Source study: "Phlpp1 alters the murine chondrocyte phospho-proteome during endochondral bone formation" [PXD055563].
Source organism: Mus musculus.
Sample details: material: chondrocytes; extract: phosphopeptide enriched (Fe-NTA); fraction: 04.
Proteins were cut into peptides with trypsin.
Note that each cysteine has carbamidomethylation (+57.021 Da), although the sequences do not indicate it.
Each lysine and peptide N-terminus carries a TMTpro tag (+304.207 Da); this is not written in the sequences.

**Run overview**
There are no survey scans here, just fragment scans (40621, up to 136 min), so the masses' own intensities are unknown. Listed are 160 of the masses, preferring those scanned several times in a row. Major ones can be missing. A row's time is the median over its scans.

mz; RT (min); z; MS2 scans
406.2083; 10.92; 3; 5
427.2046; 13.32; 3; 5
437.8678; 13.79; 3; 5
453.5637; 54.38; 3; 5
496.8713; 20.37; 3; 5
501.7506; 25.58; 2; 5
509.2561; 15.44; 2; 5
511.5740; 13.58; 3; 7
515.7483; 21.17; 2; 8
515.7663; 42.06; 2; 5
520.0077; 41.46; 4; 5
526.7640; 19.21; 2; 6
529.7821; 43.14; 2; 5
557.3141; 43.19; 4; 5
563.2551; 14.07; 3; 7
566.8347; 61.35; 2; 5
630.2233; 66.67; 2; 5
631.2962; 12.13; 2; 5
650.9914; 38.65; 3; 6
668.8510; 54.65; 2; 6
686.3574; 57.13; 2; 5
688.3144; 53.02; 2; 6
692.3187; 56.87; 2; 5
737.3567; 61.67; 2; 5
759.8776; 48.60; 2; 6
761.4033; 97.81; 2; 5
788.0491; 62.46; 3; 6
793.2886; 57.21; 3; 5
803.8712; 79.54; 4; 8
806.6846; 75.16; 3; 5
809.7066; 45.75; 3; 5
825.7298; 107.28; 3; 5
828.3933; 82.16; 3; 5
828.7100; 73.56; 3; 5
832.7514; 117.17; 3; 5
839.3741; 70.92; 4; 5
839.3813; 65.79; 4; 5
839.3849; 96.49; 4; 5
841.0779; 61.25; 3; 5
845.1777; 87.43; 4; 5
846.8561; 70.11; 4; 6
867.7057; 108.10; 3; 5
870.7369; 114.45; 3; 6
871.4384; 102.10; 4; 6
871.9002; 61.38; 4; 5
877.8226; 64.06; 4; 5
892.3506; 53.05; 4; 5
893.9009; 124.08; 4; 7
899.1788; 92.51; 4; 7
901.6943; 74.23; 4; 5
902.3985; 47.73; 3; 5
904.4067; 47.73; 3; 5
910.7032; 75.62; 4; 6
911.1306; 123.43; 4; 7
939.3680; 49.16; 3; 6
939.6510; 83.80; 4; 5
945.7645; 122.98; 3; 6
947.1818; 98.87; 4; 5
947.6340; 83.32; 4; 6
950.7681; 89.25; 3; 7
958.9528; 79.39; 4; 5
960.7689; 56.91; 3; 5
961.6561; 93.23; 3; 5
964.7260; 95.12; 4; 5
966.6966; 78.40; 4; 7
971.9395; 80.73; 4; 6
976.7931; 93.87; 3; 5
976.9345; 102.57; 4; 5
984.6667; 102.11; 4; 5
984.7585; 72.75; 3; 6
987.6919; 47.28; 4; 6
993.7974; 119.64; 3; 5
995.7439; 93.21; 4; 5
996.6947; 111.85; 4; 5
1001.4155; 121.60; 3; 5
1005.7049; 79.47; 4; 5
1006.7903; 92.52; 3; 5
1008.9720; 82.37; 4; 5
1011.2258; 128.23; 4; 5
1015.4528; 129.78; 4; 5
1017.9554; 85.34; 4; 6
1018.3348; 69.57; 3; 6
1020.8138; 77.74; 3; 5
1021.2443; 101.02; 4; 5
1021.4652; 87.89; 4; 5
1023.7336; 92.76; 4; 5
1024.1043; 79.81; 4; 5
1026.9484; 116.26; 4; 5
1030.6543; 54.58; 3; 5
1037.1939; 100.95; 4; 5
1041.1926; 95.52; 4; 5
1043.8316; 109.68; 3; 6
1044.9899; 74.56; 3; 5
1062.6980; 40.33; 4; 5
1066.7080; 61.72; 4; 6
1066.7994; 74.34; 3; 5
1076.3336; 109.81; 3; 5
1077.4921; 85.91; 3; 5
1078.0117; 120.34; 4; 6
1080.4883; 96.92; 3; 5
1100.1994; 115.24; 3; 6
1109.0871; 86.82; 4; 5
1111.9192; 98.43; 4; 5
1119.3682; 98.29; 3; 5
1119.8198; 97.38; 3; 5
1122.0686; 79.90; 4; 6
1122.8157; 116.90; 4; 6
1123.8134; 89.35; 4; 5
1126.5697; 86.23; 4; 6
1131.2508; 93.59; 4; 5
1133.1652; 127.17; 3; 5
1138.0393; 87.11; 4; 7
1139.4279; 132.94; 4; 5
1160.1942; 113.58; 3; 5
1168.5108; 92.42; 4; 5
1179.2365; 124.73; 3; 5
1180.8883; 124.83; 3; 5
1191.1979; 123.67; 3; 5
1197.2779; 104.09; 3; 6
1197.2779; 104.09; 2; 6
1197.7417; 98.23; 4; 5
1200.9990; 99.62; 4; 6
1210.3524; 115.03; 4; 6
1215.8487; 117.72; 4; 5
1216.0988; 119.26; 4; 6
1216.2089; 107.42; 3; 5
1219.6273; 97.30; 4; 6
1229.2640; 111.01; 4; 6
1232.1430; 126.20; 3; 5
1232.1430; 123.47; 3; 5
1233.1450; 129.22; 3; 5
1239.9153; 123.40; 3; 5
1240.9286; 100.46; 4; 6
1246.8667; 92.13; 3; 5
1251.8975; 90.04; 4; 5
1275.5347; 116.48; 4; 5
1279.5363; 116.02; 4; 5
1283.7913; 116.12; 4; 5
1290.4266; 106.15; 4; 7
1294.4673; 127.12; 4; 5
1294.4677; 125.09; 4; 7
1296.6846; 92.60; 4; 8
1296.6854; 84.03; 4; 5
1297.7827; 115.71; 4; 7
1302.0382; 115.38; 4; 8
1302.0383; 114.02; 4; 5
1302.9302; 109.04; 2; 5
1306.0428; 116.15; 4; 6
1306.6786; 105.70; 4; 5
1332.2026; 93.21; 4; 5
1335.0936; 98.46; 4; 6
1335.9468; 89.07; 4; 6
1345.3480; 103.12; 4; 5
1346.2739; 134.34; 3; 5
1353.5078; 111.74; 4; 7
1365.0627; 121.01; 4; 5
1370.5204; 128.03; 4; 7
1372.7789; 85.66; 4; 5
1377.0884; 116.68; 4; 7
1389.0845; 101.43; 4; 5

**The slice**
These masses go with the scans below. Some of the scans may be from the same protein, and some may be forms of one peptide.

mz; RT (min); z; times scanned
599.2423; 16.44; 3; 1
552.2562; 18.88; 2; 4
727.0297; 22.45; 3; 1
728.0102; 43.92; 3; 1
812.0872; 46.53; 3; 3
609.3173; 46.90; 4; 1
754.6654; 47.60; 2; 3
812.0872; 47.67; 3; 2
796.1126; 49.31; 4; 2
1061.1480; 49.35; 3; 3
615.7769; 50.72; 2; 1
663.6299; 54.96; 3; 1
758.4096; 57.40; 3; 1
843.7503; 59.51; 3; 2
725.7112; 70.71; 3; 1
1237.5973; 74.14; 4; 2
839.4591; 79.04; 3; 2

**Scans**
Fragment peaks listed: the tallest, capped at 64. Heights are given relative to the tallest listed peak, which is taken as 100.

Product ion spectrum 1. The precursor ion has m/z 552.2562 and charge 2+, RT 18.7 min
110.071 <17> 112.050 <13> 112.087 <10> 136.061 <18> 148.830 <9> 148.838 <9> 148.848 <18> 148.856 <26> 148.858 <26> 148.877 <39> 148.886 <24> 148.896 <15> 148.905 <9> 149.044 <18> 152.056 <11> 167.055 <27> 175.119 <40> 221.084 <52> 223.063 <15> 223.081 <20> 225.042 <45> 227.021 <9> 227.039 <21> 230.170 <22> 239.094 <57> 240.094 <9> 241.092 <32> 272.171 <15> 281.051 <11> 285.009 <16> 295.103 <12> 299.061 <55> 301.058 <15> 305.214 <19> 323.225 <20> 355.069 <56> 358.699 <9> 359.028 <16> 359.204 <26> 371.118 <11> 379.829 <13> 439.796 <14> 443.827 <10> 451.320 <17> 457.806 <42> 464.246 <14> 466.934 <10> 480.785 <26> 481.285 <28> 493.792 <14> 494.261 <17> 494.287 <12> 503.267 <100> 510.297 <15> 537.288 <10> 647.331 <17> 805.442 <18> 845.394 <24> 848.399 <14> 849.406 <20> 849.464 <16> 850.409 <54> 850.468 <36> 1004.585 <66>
Plausible peptides:
* S[+79.9663]ESGSPR (0.80)
* SES[+79.9663]GSPR (0.10)
These differ only in where the modification sits.
Source protein: MKIAA3013 protein (Scaf11, Q6ZPE9)
Assignments (top candidate): y1 = 175.119 | y2 = 272.171 | y3 = 359.204 | y5 = 503.267 | b4-H3PO4 = 647.331 | immonium R-NH3 = 112.087 | cleaved tag = 305.214

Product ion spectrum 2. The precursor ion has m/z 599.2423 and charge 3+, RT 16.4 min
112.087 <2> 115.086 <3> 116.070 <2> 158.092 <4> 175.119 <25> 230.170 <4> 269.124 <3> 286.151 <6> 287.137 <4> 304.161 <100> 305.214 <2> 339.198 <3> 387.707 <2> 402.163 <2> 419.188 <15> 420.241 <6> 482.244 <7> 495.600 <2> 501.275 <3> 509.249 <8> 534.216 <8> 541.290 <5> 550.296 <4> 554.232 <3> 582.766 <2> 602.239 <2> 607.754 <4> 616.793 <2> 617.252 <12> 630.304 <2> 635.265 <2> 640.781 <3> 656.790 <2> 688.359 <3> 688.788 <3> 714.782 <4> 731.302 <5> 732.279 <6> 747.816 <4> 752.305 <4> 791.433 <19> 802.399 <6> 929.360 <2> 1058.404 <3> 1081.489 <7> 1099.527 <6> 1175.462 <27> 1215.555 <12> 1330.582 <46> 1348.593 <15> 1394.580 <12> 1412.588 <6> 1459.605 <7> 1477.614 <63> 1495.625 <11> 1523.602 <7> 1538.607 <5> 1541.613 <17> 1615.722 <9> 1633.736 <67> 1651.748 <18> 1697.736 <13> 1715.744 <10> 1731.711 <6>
Plausible peptides:
* DRENM[+15.9949]DT[+79.9663]DDER (0.99)
Source protein: 60S ribosomal export protein NMD3 (Nmd3, Q99L48)
Assignments: y1 = 175.119 | y2 = 304.161 | y3 = 419.188 | y4 = 534.216 | b1 = 420.241 | b6 = 1081.489 | y1-NH3 = 158.092 | y2-H2O = 286.151 | y2-NH3 = 287.137 | y3-NH3 = 402.163 | y5-H3PO4 = 617.252 | y6-H3PO4 = 732.279 | b3-NH3 = 688.359 | b4-NH3 = 802.399 | b7-H3PO4++ = 582.766 | b9-H3PO4 = 1394.580 | immonium R-NH3 = 112.087 | cleaved tag = 305.214

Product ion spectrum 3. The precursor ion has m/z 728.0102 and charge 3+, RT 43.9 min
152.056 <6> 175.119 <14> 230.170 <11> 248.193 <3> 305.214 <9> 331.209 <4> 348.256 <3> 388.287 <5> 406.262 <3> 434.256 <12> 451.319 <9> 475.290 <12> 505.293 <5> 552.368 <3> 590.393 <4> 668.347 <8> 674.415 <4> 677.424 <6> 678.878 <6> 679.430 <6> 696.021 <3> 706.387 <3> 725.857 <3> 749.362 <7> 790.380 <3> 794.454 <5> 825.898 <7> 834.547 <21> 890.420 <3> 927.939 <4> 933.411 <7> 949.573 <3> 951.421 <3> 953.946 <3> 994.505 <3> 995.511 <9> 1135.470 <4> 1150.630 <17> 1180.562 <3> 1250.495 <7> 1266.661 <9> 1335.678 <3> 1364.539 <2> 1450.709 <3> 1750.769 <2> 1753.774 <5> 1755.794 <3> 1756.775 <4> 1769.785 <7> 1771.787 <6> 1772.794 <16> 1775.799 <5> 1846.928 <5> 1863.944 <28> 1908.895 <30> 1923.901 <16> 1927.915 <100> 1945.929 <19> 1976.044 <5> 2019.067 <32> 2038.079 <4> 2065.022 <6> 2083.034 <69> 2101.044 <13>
Plausible peptides:
* EAEDS[+79.9663]DSDDNIKR (0.75)
* EAEDSDS[+79.9663]DDNIKR (0.20)
These differ only in where the modification sits.
Source protein: Protein IWS1 homolog (Iws1, Q8C1D8)
Assignments (top candidate): y1 = 175.119 | y4 = 834.547 | y5 = 949.573 | y5++ = 475.290 | y8 = 1266.661 | b1 = 434.256 | b2 = 505.293 | b4 = 749.362 | y2-NH3 = 590.393 | y9-H3PO4 = 1335.678 | y9-H3PO4++ = 668.347 | y10-H3PO4 = 1450.709 | y10-H3PO4++ = 725.857 | y11-H3PO4++ = 790.380 | y12-H3PO4++ = 825.898 | b6-H3PO4 = 933.411 | b8-H3PO4 = 1135.470 | b9-H3PO4 = 1250.495 | b10-H3PO4 = 1364.539 | a1 = 406.262 | cleaved tag = 305.214

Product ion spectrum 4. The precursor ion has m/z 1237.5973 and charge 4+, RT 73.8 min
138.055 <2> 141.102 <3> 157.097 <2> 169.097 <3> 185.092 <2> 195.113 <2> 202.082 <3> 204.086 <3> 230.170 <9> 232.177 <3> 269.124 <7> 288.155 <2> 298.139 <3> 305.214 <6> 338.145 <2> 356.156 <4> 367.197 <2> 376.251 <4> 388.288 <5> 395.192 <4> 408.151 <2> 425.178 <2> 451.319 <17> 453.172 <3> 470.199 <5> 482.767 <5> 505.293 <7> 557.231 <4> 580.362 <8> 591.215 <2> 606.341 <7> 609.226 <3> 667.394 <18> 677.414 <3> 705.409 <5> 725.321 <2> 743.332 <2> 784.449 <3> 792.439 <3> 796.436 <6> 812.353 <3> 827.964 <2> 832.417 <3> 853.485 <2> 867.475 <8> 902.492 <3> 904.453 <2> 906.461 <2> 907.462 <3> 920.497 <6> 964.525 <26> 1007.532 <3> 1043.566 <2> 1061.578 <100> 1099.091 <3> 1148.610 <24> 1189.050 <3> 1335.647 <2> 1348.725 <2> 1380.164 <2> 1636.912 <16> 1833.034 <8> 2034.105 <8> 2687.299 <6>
Plausible peptides:
* AETVSQSQKS[+79.9663]PVSNYSECDAPGNSNSSVSISPPAESEK (0.80)
* AETVSQSQKSPVS[+79.9663]NYSECDAPGNSNSSVSISPPAESEK (0.15)
These differ only in where the modification sits.
Source protein: MKIAA3013 protein (Scaf11, Q6ZPE9)
Assignments (top candidate): y1 = 451.319 | y2 = 580.362 | y3 = 667.394 | y4 = 796.436 | y5 = 867.475 | y6 = 964.525 | y6++ = 482.767 | y7 = 1061.578 | y8 = 1148.610 | y10 = 1348.725 | b1 = 376.251 | b2 = 505.293 | b3 = 606.341 | b4 = 705.409 | b5 = 792.439 | b6 = 920.497 | b7 = 1007.532 | b9++ = 784.449 | y7-H2O = 1043.566 | b6-H2O = 902.492 | b10-H3PO4 = 1636.912 | b11-H2O++ = 907.462 | b12-H3PO4 = 1833.034 | b14-H3PO4 = 2034.105 | b15-H3PO4++ = 1099.091 | b20-H3PO4++ = 1380.164 | a4 = 677.414 | AP-CO internal = 141.102 | SP-CO internal = 157.097 | AP internal = 169.097 | SP internal = 185.092 | PP internal = 195.113 | SN internal = 202.082 | PGN internal = 269.124 | TVS internal = 288.155 | PAE internal = 298.139 | PGNS internal = 356.156 | PPAE internal = 395.192 | PGNSN internal = 470.199 | PGNSNS internal = 557.231 | cleaved tag = 305.214

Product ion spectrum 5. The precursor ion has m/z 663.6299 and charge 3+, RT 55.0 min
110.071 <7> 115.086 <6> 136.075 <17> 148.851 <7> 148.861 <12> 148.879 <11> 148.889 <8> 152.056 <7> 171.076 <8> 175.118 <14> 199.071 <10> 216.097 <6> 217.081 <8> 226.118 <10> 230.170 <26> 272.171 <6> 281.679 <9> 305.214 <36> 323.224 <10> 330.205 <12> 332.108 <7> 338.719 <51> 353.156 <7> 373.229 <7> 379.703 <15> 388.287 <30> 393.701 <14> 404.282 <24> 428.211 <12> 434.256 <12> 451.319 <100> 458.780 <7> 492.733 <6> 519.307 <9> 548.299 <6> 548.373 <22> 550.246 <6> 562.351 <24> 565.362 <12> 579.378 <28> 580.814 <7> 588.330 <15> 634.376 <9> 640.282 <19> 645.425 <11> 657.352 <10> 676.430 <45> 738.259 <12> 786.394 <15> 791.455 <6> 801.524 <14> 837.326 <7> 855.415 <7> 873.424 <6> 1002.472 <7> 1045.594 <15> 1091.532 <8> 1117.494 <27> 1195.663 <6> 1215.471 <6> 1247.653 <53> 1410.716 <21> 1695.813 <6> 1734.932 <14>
Plausible peptides:
* VS[+79.9663]DS[+79.9663]ESEDPQK (0.45)
* VS[+79.9663]DSES[+79.9663]EDPQK (0.40)
* VSDS[+79.9663]ES[+79.9663]EDPQK (0.10)
These differ only in where the modification sits.
Source protein: Protein IWS1 homolog (Iws1, Q8C1D8)
Assignments (top candidate): y1 = 451.319 | y2 = 579.378 | y3 = 676.430 | y3++ = 338.719 | y4 = 791.455 | b1 = 404.282 | y2-NH3 = 562.351 | y2-NH3++ = 281.679 | y3-NH3++ = 330.205 | b3-H3PO4 = 588.330 | b8-H3PO4 = 1215.471 | SED internal = 332.108 | cleaved tag = 305.214

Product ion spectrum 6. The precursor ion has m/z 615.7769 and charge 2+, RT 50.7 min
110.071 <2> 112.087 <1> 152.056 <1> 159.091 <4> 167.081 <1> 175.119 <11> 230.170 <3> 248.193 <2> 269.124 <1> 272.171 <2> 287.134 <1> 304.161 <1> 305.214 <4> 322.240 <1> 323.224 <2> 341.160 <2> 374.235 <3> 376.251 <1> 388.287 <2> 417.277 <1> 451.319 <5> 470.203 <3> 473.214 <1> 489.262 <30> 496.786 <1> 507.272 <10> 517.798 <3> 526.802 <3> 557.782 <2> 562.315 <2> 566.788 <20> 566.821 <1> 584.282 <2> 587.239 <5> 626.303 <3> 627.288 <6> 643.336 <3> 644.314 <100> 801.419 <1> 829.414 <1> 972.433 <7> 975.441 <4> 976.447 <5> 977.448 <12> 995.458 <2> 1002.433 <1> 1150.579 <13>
Plausible peptides:
* S[+79.9663]DPGWER (0.99)
Source protein: Misshapen-like kinase 1 (Mink1, Q9JM52)
Assignments: y1 = 175.119 | y2 = 304.161 | y5 = 644.314 | b2 = 587.239 | y2-NH3 = 287.134 | y3-NH3 = 473.214 | y5-H2O = 626.303 | y5-NH3 = 627.288 | b2-H3PO4 = 489.262 | b4-H3PO4 = 643.336 | b5-H3PO4 = 829.414 | parent-H3PO4++ = 566.788 | PGW internal = 341.160 | PGWE internal = 470.203 | immonium R-NH3 = 112.087 | immonium W = 159.091 | cleaved tag = 305.214

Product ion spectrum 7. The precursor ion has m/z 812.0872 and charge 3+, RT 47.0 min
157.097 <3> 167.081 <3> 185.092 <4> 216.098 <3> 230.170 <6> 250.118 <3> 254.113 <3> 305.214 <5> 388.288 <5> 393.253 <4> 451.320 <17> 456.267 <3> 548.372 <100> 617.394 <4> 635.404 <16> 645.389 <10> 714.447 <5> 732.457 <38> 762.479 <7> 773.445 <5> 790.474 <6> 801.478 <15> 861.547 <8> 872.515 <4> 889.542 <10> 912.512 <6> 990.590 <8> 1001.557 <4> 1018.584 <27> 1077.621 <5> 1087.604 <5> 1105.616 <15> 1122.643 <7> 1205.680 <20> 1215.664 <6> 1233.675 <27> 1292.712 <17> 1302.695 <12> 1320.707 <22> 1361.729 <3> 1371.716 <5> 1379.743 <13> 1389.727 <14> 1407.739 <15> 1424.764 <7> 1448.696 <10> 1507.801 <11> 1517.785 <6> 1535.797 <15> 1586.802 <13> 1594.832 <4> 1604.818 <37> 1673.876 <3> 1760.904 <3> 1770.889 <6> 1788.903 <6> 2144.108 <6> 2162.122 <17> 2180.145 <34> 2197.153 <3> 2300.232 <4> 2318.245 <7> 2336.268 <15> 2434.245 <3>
Plausible peptides:
* RETVVESQSSQS[+79.9663]PSPK (0.99)
Source protein: MKIAA3013 protein (Scaf11, Q6ZPE9)
Assignments: y1 = 451.320 | y2 = 548.372 | y3 = 635.404 | y4 = 732.457 | b4 = 790.474 | b5 = 889.542 | b6 = 1018.584 | b7 = 1105.616 | b8 = 1233.675 | b9 = 1320.707 | b10 = 1407.739 | b11 = 1535.797 | y3-H2O = 617.394 | y4-H2O = 714.447 | y5-H3PO4 = 801.478 | b4-NH3 = 773.445 | b5-NH3 = 872.515 | b6-NH3 = 1001.557 | b7-H2O = 1087.604 | b8-H2O = 1215.664 | b9-H2O = 1302.695 | b10-H2O = 1389.727 | b11-H2O = 1517.785 | b12-H3PO4 = 1604.818 | b14-H3PO4 = 1788.903 | a4 = 762.479 | a5 = 861.547 | a6 = 990.590 | a7 = 1077.621 | a8 = 1205.680 | a9 = 1292.712 | a10 = 1379.743 | a11 = 1507.801 | parent = 2434.245 | PS-CO internal = 157.097 | PS-H2O internal = 167.081 | PS internal = 185.092 | SQ internal = 216.098 | cleaved tag = 305.214

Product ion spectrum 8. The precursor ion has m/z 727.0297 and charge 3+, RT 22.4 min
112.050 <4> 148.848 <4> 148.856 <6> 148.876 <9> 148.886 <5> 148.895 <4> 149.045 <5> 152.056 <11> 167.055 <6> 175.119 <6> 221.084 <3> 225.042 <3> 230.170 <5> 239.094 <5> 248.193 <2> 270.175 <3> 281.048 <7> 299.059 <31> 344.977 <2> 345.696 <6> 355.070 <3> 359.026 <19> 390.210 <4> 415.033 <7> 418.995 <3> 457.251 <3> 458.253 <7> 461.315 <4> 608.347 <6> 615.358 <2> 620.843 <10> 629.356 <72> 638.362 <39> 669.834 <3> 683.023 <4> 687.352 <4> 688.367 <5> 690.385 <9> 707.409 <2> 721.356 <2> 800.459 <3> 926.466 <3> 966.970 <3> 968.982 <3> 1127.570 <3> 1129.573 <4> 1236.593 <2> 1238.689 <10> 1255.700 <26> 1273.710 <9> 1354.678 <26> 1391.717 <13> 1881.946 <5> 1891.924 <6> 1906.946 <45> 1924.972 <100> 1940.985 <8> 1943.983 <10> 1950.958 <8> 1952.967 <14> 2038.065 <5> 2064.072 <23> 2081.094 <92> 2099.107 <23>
Plausible peptides:
* RNDS[+79.9663]EKQNENTR (0.85)
Source protein: MKIAA3013 protein (Scaf11, Q6ZPE9)
Assignments: y1 = 175.119 | y3 = 390.210 | b1 = 461.315 | b3 = 690.385 | b3++ = 345.696 | y9-H3PO4 = 1391.717 | parent-NH3+++ = 721.356

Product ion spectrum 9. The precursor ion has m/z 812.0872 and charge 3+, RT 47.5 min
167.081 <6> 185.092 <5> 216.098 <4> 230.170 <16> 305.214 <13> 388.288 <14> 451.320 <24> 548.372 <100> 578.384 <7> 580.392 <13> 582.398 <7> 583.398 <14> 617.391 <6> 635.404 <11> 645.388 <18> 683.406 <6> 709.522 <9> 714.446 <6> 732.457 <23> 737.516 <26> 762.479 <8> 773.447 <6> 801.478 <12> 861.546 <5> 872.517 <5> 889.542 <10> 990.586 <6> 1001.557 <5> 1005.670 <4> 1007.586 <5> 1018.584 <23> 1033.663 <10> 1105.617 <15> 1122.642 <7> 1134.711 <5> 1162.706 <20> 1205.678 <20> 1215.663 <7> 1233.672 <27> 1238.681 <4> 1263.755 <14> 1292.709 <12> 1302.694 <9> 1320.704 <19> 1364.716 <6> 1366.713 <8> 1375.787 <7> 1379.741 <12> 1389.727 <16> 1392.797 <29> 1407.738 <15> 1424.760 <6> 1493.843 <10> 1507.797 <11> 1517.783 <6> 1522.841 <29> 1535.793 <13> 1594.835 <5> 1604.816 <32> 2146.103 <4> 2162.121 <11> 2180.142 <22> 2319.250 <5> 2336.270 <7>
The same precursor as scan 7. The peaks in common include scan 7's b8, b9, b10, b11, y1, y2, y3 and y4.
Plausible peptides:
* RETVVESQSSQS[+79.9663]PSPK (0.98)
Source protein: MKIAA3013 protein (Scaf11, Q6ZPE9)
Assignments: y1 = 451.320 | y2 = 548.372 | y3 = 635.404 | y4 = 732.457 | b5 = 889.542 | b6 = 1018.584 | b7 = 1105.617 | b8 = 1233.672 | b9 = 1320.704 | b10 = 1407.738 | b11 = 1535.793 | y3-H2O = 617.391 | y4-H2O = 714.446 | y5-H3PO4 = 801.478 | b4-NH3 = 773.447 | b5-NH3 = 872.517 | b6-NH3 = 1001.557 | b8-H2O = 1215.663 | b9-H2O = 1302.694 | b10-H2O = 1389.727 | b11-H2O = 1517.783 | b12-H3PO4 = 1604.816 | a5 = 861.546 | a6 = 990.586 | a8 = 1205.678 | a9 = 1292.709 | a10 = 1379.741 | a11 = 1507.797 | PS-H2O internal = 167.081 | PS internal = 185.092 | SQ internal = 216.098 | cleaved tag = 305.214

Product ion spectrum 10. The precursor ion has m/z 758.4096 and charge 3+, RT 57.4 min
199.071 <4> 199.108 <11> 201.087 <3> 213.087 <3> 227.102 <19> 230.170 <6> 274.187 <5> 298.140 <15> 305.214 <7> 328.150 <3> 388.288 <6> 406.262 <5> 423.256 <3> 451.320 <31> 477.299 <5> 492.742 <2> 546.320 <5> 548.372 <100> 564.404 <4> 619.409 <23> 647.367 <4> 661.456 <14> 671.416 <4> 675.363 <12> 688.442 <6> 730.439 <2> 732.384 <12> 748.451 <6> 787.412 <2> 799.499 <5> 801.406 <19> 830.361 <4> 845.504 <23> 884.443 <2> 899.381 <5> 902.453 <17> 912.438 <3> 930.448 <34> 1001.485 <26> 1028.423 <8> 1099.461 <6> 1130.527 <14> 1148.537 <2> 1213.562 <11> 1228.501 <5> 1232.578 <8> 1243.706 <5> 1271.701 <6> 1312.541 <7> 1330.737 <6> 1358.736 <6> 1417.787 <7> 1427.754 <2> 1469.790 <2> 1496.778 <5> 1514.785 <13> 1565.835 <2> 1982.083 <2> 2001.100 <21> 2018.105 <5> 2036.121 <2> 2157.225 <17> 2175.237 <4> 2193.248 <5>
Plausible peptides:
* RINPPSSGGTSSS[+79.9663]PIK (0.75)
* RINPPSSGGTSS[+79.9663]SPIK (0.10)
These differ only in where the modification sits.
Source protein: POU domain, class 2, transcription factor 1 (Pou2f1, P25425)
Assignments (top candidate): y1 = 451.320 | y2 = 564.404 | y3 = 661.456 | b3 = 688.442 | b10 = 1271.701 | b11 = 1358.736 | b3-NH3 = 671.416 | b12-H2O = 1427.754 | b13-H3PO4 = 1514.785 | a10 = 1243.706 | a11 = 1330.737 | cleaved tag = 305.214

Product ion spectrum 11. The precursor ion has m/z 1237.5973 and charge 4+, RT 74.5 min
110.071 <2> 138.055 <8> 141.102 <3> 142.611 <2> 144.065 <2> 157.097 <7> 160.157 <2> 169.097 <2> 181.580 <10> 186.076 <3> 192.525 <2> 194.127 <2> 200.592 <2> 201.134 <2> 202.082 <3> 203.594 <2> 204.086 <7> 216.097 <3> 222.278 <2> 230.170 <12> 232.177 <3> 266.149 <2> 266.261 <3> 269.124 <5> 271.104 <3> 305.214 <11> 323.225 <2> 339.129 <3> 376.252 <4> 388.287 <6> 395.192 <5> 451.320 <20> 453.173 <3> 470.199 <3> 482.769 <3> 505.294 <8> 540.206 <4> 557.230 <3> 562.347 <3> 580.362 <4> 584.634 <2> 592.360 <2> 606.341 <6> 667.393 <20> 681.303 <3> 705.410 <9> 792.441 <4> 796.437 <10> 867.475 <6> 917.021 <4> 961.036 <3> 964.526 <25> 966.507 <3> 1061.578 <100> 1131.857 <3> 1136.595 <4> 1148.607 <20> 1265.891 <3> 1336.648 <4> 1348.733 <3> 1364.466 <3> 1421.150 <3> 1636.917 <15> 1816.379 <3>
Plausible peptides:
* AETVSQSQKS[+79.9663]PVSNYSECDAPGNSNSSVSISPPAESEK (0.70)
* AETVSQS[+79.9663]QKSPVSNYSECDAPGNSNSSVSISPPAESEK (0.15)
These differ only in where the modification sits.
Source protein: MKIAA3013 protein (Scaf11, Q6ZPE9)
Assignments (top candidate): y1 = 451.320 | y2 = 580.362 | y3 = 667.393 | y4 = 796.437 | y5 = 867.475 | y6 = 964.526 | y6++ = 482.769 | y7 = 1061.578 | y8 = 1148.607 | y10 = 1348.733 | b1 = 376.252 | b2 = 505.294 | b3 = 606.341 | b4 = 705.410 | b5 = 792.441 | y2-H2O = 562.347 | b10-H3PO4 = 1636.917 | b12-H3PO4++ = 917.021 | AP-CO internal = 141.102 | AP internal = 169.097 | SN internal = 202.082 | SQ internal = 216.097 | PPA internal = 266.149 | PGN internal = 269.124 | PPAE internal = 395.192 | PGNSN internal = 470.199 | PGNSNS internal = 557.230 | cleaved tag = 305.214

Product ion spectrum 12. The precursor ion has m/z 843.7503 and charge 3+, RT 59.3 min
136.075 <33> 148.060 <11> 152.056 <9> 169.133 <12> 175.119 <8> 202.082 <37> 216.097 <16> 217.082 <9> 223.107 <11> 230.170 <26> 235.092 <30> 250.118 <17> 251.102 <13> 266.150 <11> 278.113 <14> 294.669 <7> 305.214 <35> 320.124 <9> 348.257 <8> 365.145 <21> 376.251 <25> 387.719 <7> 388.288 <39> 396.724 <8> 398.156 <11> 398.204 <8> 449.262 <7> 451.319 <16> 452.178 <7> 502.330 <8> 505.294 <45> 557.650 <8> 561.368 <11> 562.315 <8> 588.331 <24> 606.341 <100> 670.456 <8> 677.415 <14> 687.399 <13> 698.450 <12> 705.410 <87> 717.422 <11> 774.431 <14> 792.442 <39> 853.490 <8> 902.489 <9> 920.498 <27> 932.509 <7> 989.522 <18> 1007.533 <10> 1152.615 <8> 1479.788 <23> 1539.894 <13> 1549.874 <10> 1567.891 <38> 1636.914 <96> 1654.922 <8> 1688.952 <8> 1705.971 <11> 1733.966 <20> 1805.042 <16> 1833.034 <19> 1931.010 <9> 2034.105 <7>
Plausible peptides:
* AETVSQSQKS[+79.9663]PVSNYSE (0.85)
* AETVSQSQKSPVS[+79.9663]NYSE (0.10)
These differ only in where the modification sits.
Source protein: MKIAA3013 protein (Scaf11, Q6ZPE9)
Assignments (top candidate): y1 = 148.060 | y2 = 235.092 | y3 = 398.156 | b1 = 376.251 | b2 = 505.294 | b3 = 606.341 | b4 = 705.410 | b5 = 792.442 | b6 = 920.498 | b7 = 1007.533 | b9 = 1567.891 | b12 = 1931.010 | y2-H2O = 217.082 | b3-H2O = 588.331 | b4-H2O = 687.399 | b5-H2O = 774.431 | b6-H2O = 902.489 | b7-H2O = 989.522 | b9-H2O = 1549.874 | b10-H3PO4 = 1636.914 | b11-H3PO4 = 1733.966 | b12-H3PO4 = 1833.034 | b14-H3PO4 = 2034.105 | a1 = 348.257 | a4 = 677.415 | a9 = 1539.894 | SN internal = 202.082 | SQ internal = 216.097 | YS-CO internal = 223.107 | NY-CO internal = 250.118 | YS internal = 251.102 | NY internal = 278.113 | SNY internal = 365.145 | PVSN internal = 398.204 | SNYS internal = 452.178 | QK internal = 561.368 | immonium Y = 136.075 | cleaved tag = 305.214

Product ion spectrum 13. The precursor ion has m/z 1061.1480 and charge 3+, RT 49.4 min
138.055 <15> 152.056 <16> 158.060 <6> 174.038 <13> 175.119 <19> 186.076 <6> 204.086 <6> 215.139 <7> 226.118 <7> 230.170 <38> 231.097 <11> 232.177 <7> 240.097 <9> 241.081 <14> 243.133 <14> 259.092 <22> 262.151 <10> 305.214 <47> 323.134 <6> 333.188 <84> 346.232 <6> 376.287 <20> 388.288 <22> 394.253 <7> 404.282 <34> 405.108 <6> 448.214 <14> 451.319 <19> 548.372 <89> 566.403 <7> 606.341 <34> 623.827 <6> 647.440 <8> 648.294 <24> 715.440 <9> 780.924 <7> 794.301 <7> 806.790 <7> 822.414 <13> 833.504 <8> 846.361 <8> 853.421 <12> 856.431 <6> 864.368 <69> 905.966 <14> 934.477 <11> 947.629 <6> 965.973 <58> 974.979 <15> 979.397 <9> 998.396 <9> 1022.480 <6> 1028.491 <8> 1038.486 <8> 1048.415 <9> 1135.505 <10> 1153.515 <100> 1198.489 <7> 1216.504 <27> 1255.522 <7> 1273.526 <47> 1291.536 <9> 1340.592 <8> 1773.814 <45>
Plausible peptides:
* VSDSESEDPQKGPAS[+79.9663]DSEAEDASR (0.99)
Source protein: Protein IWS1 homolog (Iws1, Q8C1D8)
Assignments: y1 = 175.119 | y2 = 262.151 | y3 = 333.188 | y4 = 448.214 | y6 = 648.294 | y8 = 864.368 | y9 = 979.397 | b1 = 404.282 | b3 = 606.341 | b5 = 822.414 | b7 = 1038.486 | b8 = 1153.515 | b11++ = 905.966 | b12++ = 934.477 | y8-H2O = 846.361 | y10-H3PO4 = 1048.415 | y12-H3PO4 = 1216.504 | y13-H3PO4 = 1273.526 | y14-H3PO4++ = 853.421 | y16-H3PO4++ = 965.973 | y23-H3PO4++ = 1340.592 | b8-H2O = 1135.505 | a1 = 376.287 | parent-H3PO4+++ = 1028.491 | PQ internal = 226.118 | PQKG internal = 715.440 | cleaved tag = 305.214

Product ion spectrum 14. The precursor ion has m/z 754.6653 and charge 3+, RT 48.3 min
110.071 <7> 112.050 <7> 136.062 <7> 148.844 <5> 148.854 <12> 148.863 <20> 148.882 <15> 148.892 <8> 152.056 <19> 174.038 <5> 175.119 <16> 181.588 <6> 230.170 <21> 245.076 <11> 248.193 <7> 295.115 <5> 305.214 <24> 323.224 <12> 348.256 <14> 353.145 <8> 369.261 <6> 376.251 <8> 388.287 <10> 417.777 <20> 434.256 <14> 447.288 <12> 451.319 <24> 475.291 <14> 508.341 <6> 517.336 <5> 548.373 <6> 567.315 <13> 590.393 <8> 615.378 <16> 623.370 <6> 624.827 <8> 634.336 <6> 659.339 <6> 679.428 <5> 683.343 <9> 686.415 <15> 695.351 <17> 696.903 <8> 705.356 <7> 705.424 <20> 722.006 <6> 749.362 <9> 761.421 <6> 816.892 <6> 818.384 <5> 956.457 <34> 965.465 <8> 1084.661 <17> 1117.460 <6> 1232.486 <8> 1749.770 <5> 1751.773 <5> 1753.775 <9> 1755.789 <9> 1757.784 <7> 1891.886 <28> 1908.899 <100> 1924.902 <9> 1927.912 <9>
Plausible peptides:
* EAEDS[+79.9663]DS[+79.9663]DDNIKR (0.99)
Source protein: Protein IWS1 homolog (Iws1, Q8C1D8)
Assignments: y1 = 175.119 | y4++ = 417.777 | y5++ = 475.291 | b1 = 434.256 | b3 = 634.336 | b4 = 749.362 | y2-NH3 = 590.393 | y7-H3PO4++ = 567.315 | y8-H3PO4++ = 624.827 | b5-H3PO4 = 818.384 | parent-H3PO4+++ = 722.006 | cleaved tag = 305.214

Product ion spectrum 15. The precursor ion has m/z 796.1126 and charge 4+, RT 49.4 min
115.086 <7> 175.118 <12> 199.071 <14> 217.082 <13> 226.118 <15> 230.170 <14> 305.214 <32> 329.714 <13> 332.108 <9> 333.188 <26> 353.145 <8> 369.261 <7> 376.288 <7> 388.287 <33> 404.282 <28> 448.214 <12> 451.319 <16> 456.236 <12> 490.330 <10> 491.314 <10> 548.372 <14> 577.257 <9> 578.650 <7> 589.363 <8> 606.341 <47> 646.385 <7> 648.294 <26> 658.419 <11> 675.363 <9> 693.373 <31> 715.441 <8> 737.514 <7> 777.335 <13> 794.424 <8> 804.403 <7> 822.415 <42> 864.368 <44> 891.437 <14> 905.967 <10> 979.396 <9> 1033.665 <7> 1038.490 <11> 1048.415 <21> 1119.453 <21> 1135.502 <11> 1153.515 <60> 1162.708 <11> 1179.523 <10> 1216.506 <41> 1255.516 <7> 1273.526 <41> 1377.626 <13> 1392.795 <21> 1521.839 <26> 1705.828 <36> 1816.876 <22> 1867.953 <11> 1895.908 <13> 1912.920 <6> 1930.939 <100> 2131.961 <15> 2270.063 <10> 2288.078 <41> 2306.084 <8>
The same neutral mass as scan 13, at another charge and at about the same time. The peaks in common include scan 13's b8, b11++, y1, y3, y4, y6, y8 and y9.
Plausible peptides:
* VSDSESEDPQKGPAS[+79.9663]DSEAEDASR (0.99)
Source protein: Protein IWS1 homolog (Iws1, Q8C1D8)
Assignments: y1 = 175.118 | y3 = 333.188 | y4 = 448.214 | y5 = 577.257 | y6 = 648.294 | y7 = 777.335 | y8 = 864.368 | y9 = 979.396 | b1 = 404.282 | b2 = 491.314 | b3 = 606.341 | b4 = 693.373 | b5 = 822.415 | b7 = 1038.490 | b8 = 1153.515 | b11++ = 905.967 | b12 = 1867.953 | y10-H3PO4 = 1048.415 | y11-H3PO4 = 1119.453 | y12-H3PO4 = 1216.506 | y13-H3PO4 = 1273.526 | y14-H3PO4 = 1705.828 | y16-H3PO4 = 1930.939 | b4-H2O = 675.363 | b5-H2O = 804.403 | b6-H2O = 891.437 | b8-H2O = 1135.502 | a1 = 376.288 | a5 = 794.424 | SE-H2O internal = 199.071 | SE internal = 217.082 | PQ internal = 226.118 | DSE internal = 332.108 | KG internal = 490.330 | PQK internal = 658.419 | PQKG internal = 715.441 | cleaved tag = 305.214

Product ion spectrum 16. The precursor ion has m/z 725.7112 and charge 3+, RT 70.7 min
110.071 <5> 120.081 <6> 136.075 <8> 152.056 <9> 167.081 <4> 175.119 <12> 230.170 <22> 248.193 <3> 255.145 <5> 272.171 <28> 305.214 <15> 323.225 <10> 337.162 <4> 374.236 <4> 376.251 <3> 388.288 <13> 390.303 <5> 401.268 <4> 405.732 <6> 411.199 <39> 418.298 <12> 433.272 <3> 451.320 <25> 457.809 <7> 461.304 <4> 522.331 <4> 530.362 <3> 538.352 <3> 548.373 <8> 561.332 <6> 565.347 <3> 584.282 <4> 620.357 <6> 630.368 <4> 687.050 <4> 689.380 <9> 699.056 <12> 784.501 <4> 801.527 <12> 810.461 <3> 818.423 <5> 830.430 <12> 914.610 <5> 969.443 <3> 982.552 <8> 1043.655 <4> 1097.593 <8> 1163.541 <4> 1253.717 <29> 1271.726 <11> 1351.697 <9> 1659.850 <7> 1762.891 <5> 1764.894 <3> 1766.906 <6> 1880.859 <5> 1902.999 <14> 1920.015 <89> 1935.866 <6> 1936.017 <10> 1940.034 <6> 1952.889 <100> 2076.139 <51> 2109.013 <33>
Plausible peptides:
* ISDS[+79.9663]ESEELPKPR (0.95)
Source protein: Protein IWS1 homolog (Iws1, Q8C1D8)
Assignments: y1 = 175.119 | y2 = 272.171 | y4 = 801.527 | y4++ = 401.268 | y5 = 914.610 | y5++ = 457.809 | y6 = 1043.655 | y6++ = 522.331 | y8++ = 630.368 | b1 = 418.298 | b3 = 620.357 | y2-NH3 = 255.145 | y4-NH3 = 784.501 | y12-H3PO4 = 1659.850 | y12-H3PO4++ = 830.430 | b4-H3PO4 = 689.380 | b5-H3PO4 = 818.423 | b8-H3PO4 = 1163.541 | a1 = 390.303 | cleaved tag = 305.214

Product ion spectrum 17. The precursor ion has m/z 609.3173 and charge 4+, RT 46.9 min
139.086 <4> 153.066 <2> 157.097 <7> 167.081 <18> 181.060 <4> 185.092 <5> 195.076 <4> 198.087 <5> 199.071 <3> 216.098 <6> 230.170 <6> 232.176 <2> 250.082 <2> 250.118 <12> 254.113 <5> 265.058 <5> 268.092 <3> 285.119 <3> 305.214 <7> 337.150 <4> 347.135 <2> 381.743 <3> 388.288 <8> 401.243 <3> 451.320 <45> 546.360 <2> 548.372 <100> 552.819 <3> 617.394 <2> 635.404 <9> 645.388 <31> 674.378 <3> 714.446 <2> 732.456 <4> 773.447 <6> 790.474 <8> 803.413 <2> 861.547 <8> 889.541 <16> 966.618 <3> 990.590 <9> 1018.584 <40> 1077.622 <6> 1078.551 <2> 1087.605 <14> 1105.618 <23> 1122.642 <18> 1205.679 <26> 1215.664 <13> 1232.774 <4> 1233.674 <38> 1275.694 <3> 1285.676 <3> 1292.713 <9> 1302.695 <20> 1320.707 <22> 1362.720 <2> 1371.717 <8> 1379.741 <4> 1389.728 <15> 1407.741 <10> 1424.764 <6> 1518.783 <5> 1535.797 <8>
The same neutral mass as scan 7, in a different charge state and at about the same time. Shared peaks include scan 7's b8, b9, b10, b11, y1, y2, y3 and y4.
Plausible peptides:
* RETVVESQSSQS[+79.9663]PSPK (0.99)
Source protein: MKIAA3013 protein (Scaf11, Q6ZPE9)
Assignments: y1 = 451.320 | y2 = 548.372 | y3 = 635.404 | y4 = 732.456 | b4 = 790.474 | b5 = 889.541 | b6 = 1018.584 | b7 = 1105.618 | b8 = 1233.674 | b9 = 1320.707 | b10 = 1407.741 | b11 = 1535.797 | y3-H2O = 617.394 | y4-H2O = 714.446 | y5-H3PO4++ = 401.243 | b3-NH3 = 674.378 | b4-NH3 = 773.447 | b7-H2O = 1087.605 | b8-H2O = 1215.664 | b9-H2O = 1302.695 | b10-H2O = 1389.728 | b11-NH3 = 1518.783 | a5 = 861.547 | a6 = 990.590 | a7 = 1077.622 | a8 = 1205.679 | a9 = 1292.713 | a10 = 1379.741 | PS-CO internal = 157.097 | PS-H2O internal = 167.081 | PS internal = 185.092 | SQ-H2O internal = 198.087 | SQ internal = 216.098 | S[+79.9663]P internal = 265.058 | cleaved tag = 305.214

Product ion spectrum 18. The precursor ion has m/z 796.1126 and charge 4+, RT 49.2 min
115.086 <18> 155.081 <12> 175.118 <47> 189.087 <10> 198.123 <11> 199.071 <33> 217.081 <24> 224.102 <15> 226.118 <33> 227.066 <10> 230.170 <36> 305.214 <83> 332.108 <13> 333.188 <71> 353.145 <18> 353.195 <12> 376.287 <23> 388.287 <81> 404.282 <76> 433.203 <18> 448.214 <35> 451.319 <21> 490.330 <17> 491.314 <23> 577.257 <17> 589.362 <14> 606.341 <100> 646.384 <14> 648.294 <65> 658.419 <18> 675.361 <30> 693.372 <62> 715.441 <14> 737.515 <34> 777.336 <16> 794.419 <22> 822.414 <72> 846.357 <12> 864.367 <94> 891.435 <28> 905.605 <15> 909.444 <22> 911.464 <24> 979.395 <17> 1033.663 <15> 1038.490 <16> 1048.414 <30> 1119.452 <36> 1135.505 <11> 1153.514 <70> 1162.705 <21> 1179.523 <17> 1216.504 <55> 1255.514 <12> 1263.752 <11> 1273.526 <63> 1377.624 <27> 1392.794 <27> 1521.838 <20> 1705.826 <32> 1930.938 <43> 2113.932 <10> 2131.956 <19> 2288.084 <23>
Same precursor as scan 15 and at about the same time. Shared peaks include that scan's y1, y3, y4, y5, y6, y7, y8 and y9.
Plausible peptides:
* VSDSESEDPQKGPAS[+79.9663]DSEAEDASR (0.99)
Source protein: Protein IWS1 homolog (Iws1, Q8C1D8)
Assignments: y1 = 175.118 | y3 = 333.188 | y4 = 448.214 | y5 = 577.257 | y6 = 648.294 | y7 = 777.336 | y8 = 864.367 | y9 = 979.395 | b1 = 404.282 | b2 = 491.314 | b3 = 606.341 | b4 = 693.372 | b5 = 822.414 | b6 = 909.444 | b7 = 1038.490 | b8 = 1153.514 | y8-H2O = 846.357 | y10-H3PO4 = 1048.414 | y11-H3PO4 = 1119.452 | y12-H3PO4 = 1216.504 | y13-H3PO4 = 1273.526 | y14-H3PO4 = 1705.826 | y16-H3PO4 = 1930.938 | b4-H2O = 675.361 | b6-H2O = 891.435 | b8-H2O = 1135.505 | a1 = 376.287 | a5 = 794.419 | GP internal = 155.081 | SE-CO internal = 189.087 | PQ-CO internal = 198.123 | SE-H2O internal = 199.071 | SE internal = 217.081 | PQ internal = 226.118 | DSE internal = 332.108 | KG internal = 490.330 | PQK internal = 658.419 | PQKG internal = 715.441 | cleaved tag = 305.214

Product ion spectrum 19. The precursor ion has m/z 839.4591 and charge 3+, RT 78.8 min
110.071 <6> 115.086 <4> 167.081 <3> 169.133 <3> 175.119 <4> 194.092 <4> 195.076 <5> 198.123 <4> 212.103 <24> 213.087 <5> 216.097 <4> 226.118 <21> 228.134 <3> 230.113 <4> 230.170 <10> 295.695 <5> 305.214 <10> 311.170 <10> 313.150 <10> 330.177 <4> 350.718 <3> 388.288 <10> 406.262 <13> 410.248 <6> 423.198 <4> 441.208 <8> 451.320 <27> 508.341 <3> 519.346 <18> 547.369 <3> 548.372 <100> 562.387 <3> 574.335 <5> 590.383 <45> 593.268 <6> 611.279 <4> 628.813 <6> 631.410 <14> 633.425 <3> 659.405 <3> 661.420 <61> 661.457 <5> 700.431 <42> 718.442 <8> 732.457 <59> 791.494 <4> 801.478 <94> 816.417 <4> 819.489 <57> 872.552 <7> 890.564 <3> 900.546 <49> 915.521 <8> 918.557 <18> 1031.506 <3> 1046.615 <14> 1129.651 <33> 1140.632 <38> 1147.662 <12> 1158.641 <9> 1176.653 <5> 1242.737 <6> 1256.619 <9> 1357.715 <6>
Plausible peptides:
* TIAAASVQTLPQSQST[+79.9663]PK (0.95)
Source protein: POU domain, class 2, transcription factor 1 (Pou2f1, P25425)
Assignments: y1 = 451.320 | y2 = 548.372 | y4 = 816.417 | y6 = 1031.506 | y8 = 1256.619 | y8++ = 628.813 | b1 = 406.262 | b2 = 519.346 | b3 = 590.383 | b4 = 661.420 | b5 = 732.457 | b6 = 819.489 | b7 = 918.557 | b8 = 1046.615 | b9 = 1147.662 | y3-H3PO4 = 631.410 | y4-H3PO4 = 718.442 | y8-H3PO4 = 1158.641 | b6-H2O = 801.478 | b7-H2O = 900.546 | b9-H2O = 1129.651 | b10-H2O = 1242.737 | a3 = 562.387 | a4 = 633.425 | a6 = 791.494 | a7 = 890.564 | PQ-CO internal = 198.123 | QT-H2O internal = 212.103 | QS internal = 216.097 | PQ internal = 226.118 | VQ internal = 228.134 | QT internal = 230.113 | PQS internal = 313.150 | PQSQ internal = 441.208 | cleaved tag = 305.214

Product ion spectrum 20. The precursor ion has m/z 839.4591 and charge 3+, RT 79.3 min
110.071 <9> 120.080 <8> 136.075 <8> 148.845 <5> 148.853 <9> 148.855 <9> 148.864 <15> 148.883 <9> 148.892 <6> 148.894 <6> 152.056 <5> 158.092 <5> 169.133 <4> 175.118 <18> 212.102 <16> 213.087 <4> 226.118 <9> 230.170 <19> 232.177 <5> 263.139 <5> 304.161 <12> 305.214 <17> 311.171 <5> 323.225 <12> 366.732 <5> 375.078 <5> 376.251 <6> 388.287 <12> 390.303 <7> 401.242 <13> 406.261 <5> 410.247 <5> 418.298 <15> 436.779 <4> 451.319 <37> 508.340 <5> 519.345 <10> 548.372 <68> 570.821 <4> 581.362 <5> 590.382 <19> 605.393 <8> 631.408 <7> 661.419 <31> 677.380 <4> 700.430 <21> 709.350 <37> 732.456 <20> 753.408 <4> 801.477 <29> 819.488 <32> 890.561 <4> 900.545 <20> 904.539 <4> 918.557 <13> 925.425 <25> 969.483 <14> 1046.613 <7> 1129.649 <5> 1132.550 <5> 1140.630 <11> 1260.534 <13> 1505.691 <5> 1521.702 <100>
Same precursor as scan 19 and at about the same time. Recurring here: that scan's b3, b4, b5, b6, b7, b8, y1 and y2.
Plausible peptides:
* TIAAASVQTLPQSQST[+79.9663]PK (0.75)
* TIAAASVQTLPQSQS[+79.9663]TPK (0.10)
* TIAAASVQTLPQS[+79.9663]QSTPK (0.05)
These differ only in where the modification sits.
Source protein: POU domain, class 2, transcription factor 1 (Pou2f1, P25425)
Assignments (top candidate): y1 = 451.319 | y2 = 548.372 | b1 = 406.261 | b2 = 519.345 | b3 = 590.382 | b4 = 661.419 | b5 = 732.456 | b6 = 819.488 | b7 = 918.557 | b8 = 1046.613 | y3-H3PO4 = 631.408 | b6-H2O = 801.477 | b7-H2O = 900.545 | b9-H2O = 1129.649 | a7 = 890.561 | cleaved tag = 305.214

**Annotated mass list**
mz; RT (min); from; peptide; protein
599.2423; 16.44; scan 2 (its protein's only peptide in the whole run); DRENM[+15.9949]DT[+79.9663]DDER; Nmd3 (rests on one peptide)
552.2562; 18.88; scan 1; S[+79.9663]ESGSPR (site uncertain); Scaf11
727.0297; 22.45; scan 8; RNDS[+79.9663]EKQNENTR; Scaf11
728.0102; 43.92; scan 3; EAEDS[+79.9663]DSDDNIKR (site uncertain); Iws1
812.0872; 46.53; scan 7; RETVVESQSSQS[+79.9663]PSPK; Scaf11
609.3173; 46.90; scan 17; RETVVESQSSQS[+79.9663]PSPK; Scaf11
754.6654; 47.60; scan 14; EAEDS[+79.9663]DS[+79.9663]DDNIKR; Iws1
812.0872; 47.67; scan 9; RETVVESQSSQS[+79.9663]PSPK; Scaf11
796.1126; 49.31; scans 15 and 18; VSDSESEDPQKGPAS[+79.9663]DSEAEDASR; Iws1
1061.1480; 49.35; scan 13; VSDSESEDPQKGPAS[+79.9663]DSEAEDASR; Iws1
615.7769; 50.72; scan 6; S[+79.9663]DPGWER; Mink1
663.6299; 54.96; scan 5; VS[+79.9663]DS[+79.9663]ESEDPQK (site uncertain); Iws1
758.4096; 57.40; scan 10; RINPPSSGGTSSS[+79.9663]PIK (site uncertain); Pou2f1
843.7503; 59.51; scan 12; AETVSQSQKS[+79.9663]PVSNYSE (site uncertain); Scaf11
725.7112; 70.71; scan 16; ISDS[+79.9663]ESEELPKPR; Iws1
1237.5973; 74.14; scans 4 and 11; AETVSQSQKS[+79.9663]PVSNYSECDAPGNSNSSVSISPPAESEK (site uncertain); Scaf11
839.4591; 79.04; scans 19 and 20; TIAAASVQTLPQSQST[+79.9663]PK; Pou2f1

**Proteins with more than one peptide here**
- Scans 1, 4, 7, 8, 9, 11, 12 and 17: 5 peptides of MKIAA3013 protein (Scaf11, Q6ZPE9). These scans cover residues 354-391, 873-888, 928-934 and 1038-1049 of its 1461 residues.
- Scans 3, 5, 13, 14, 15, 16 and 18: 4 peptides of Protein IWS1 homolog (Iws1, Q8C1D8). These scans cover residues 182-194, 247-270 and 454-466 of its 766 residues.
- Scans 10, 19 and 20: 2 peptides of POU domain, class 2, transcription factor 1 (Pou2f1, P25425). These scans cover residues 256-273 and 439-454 of its 770 residues.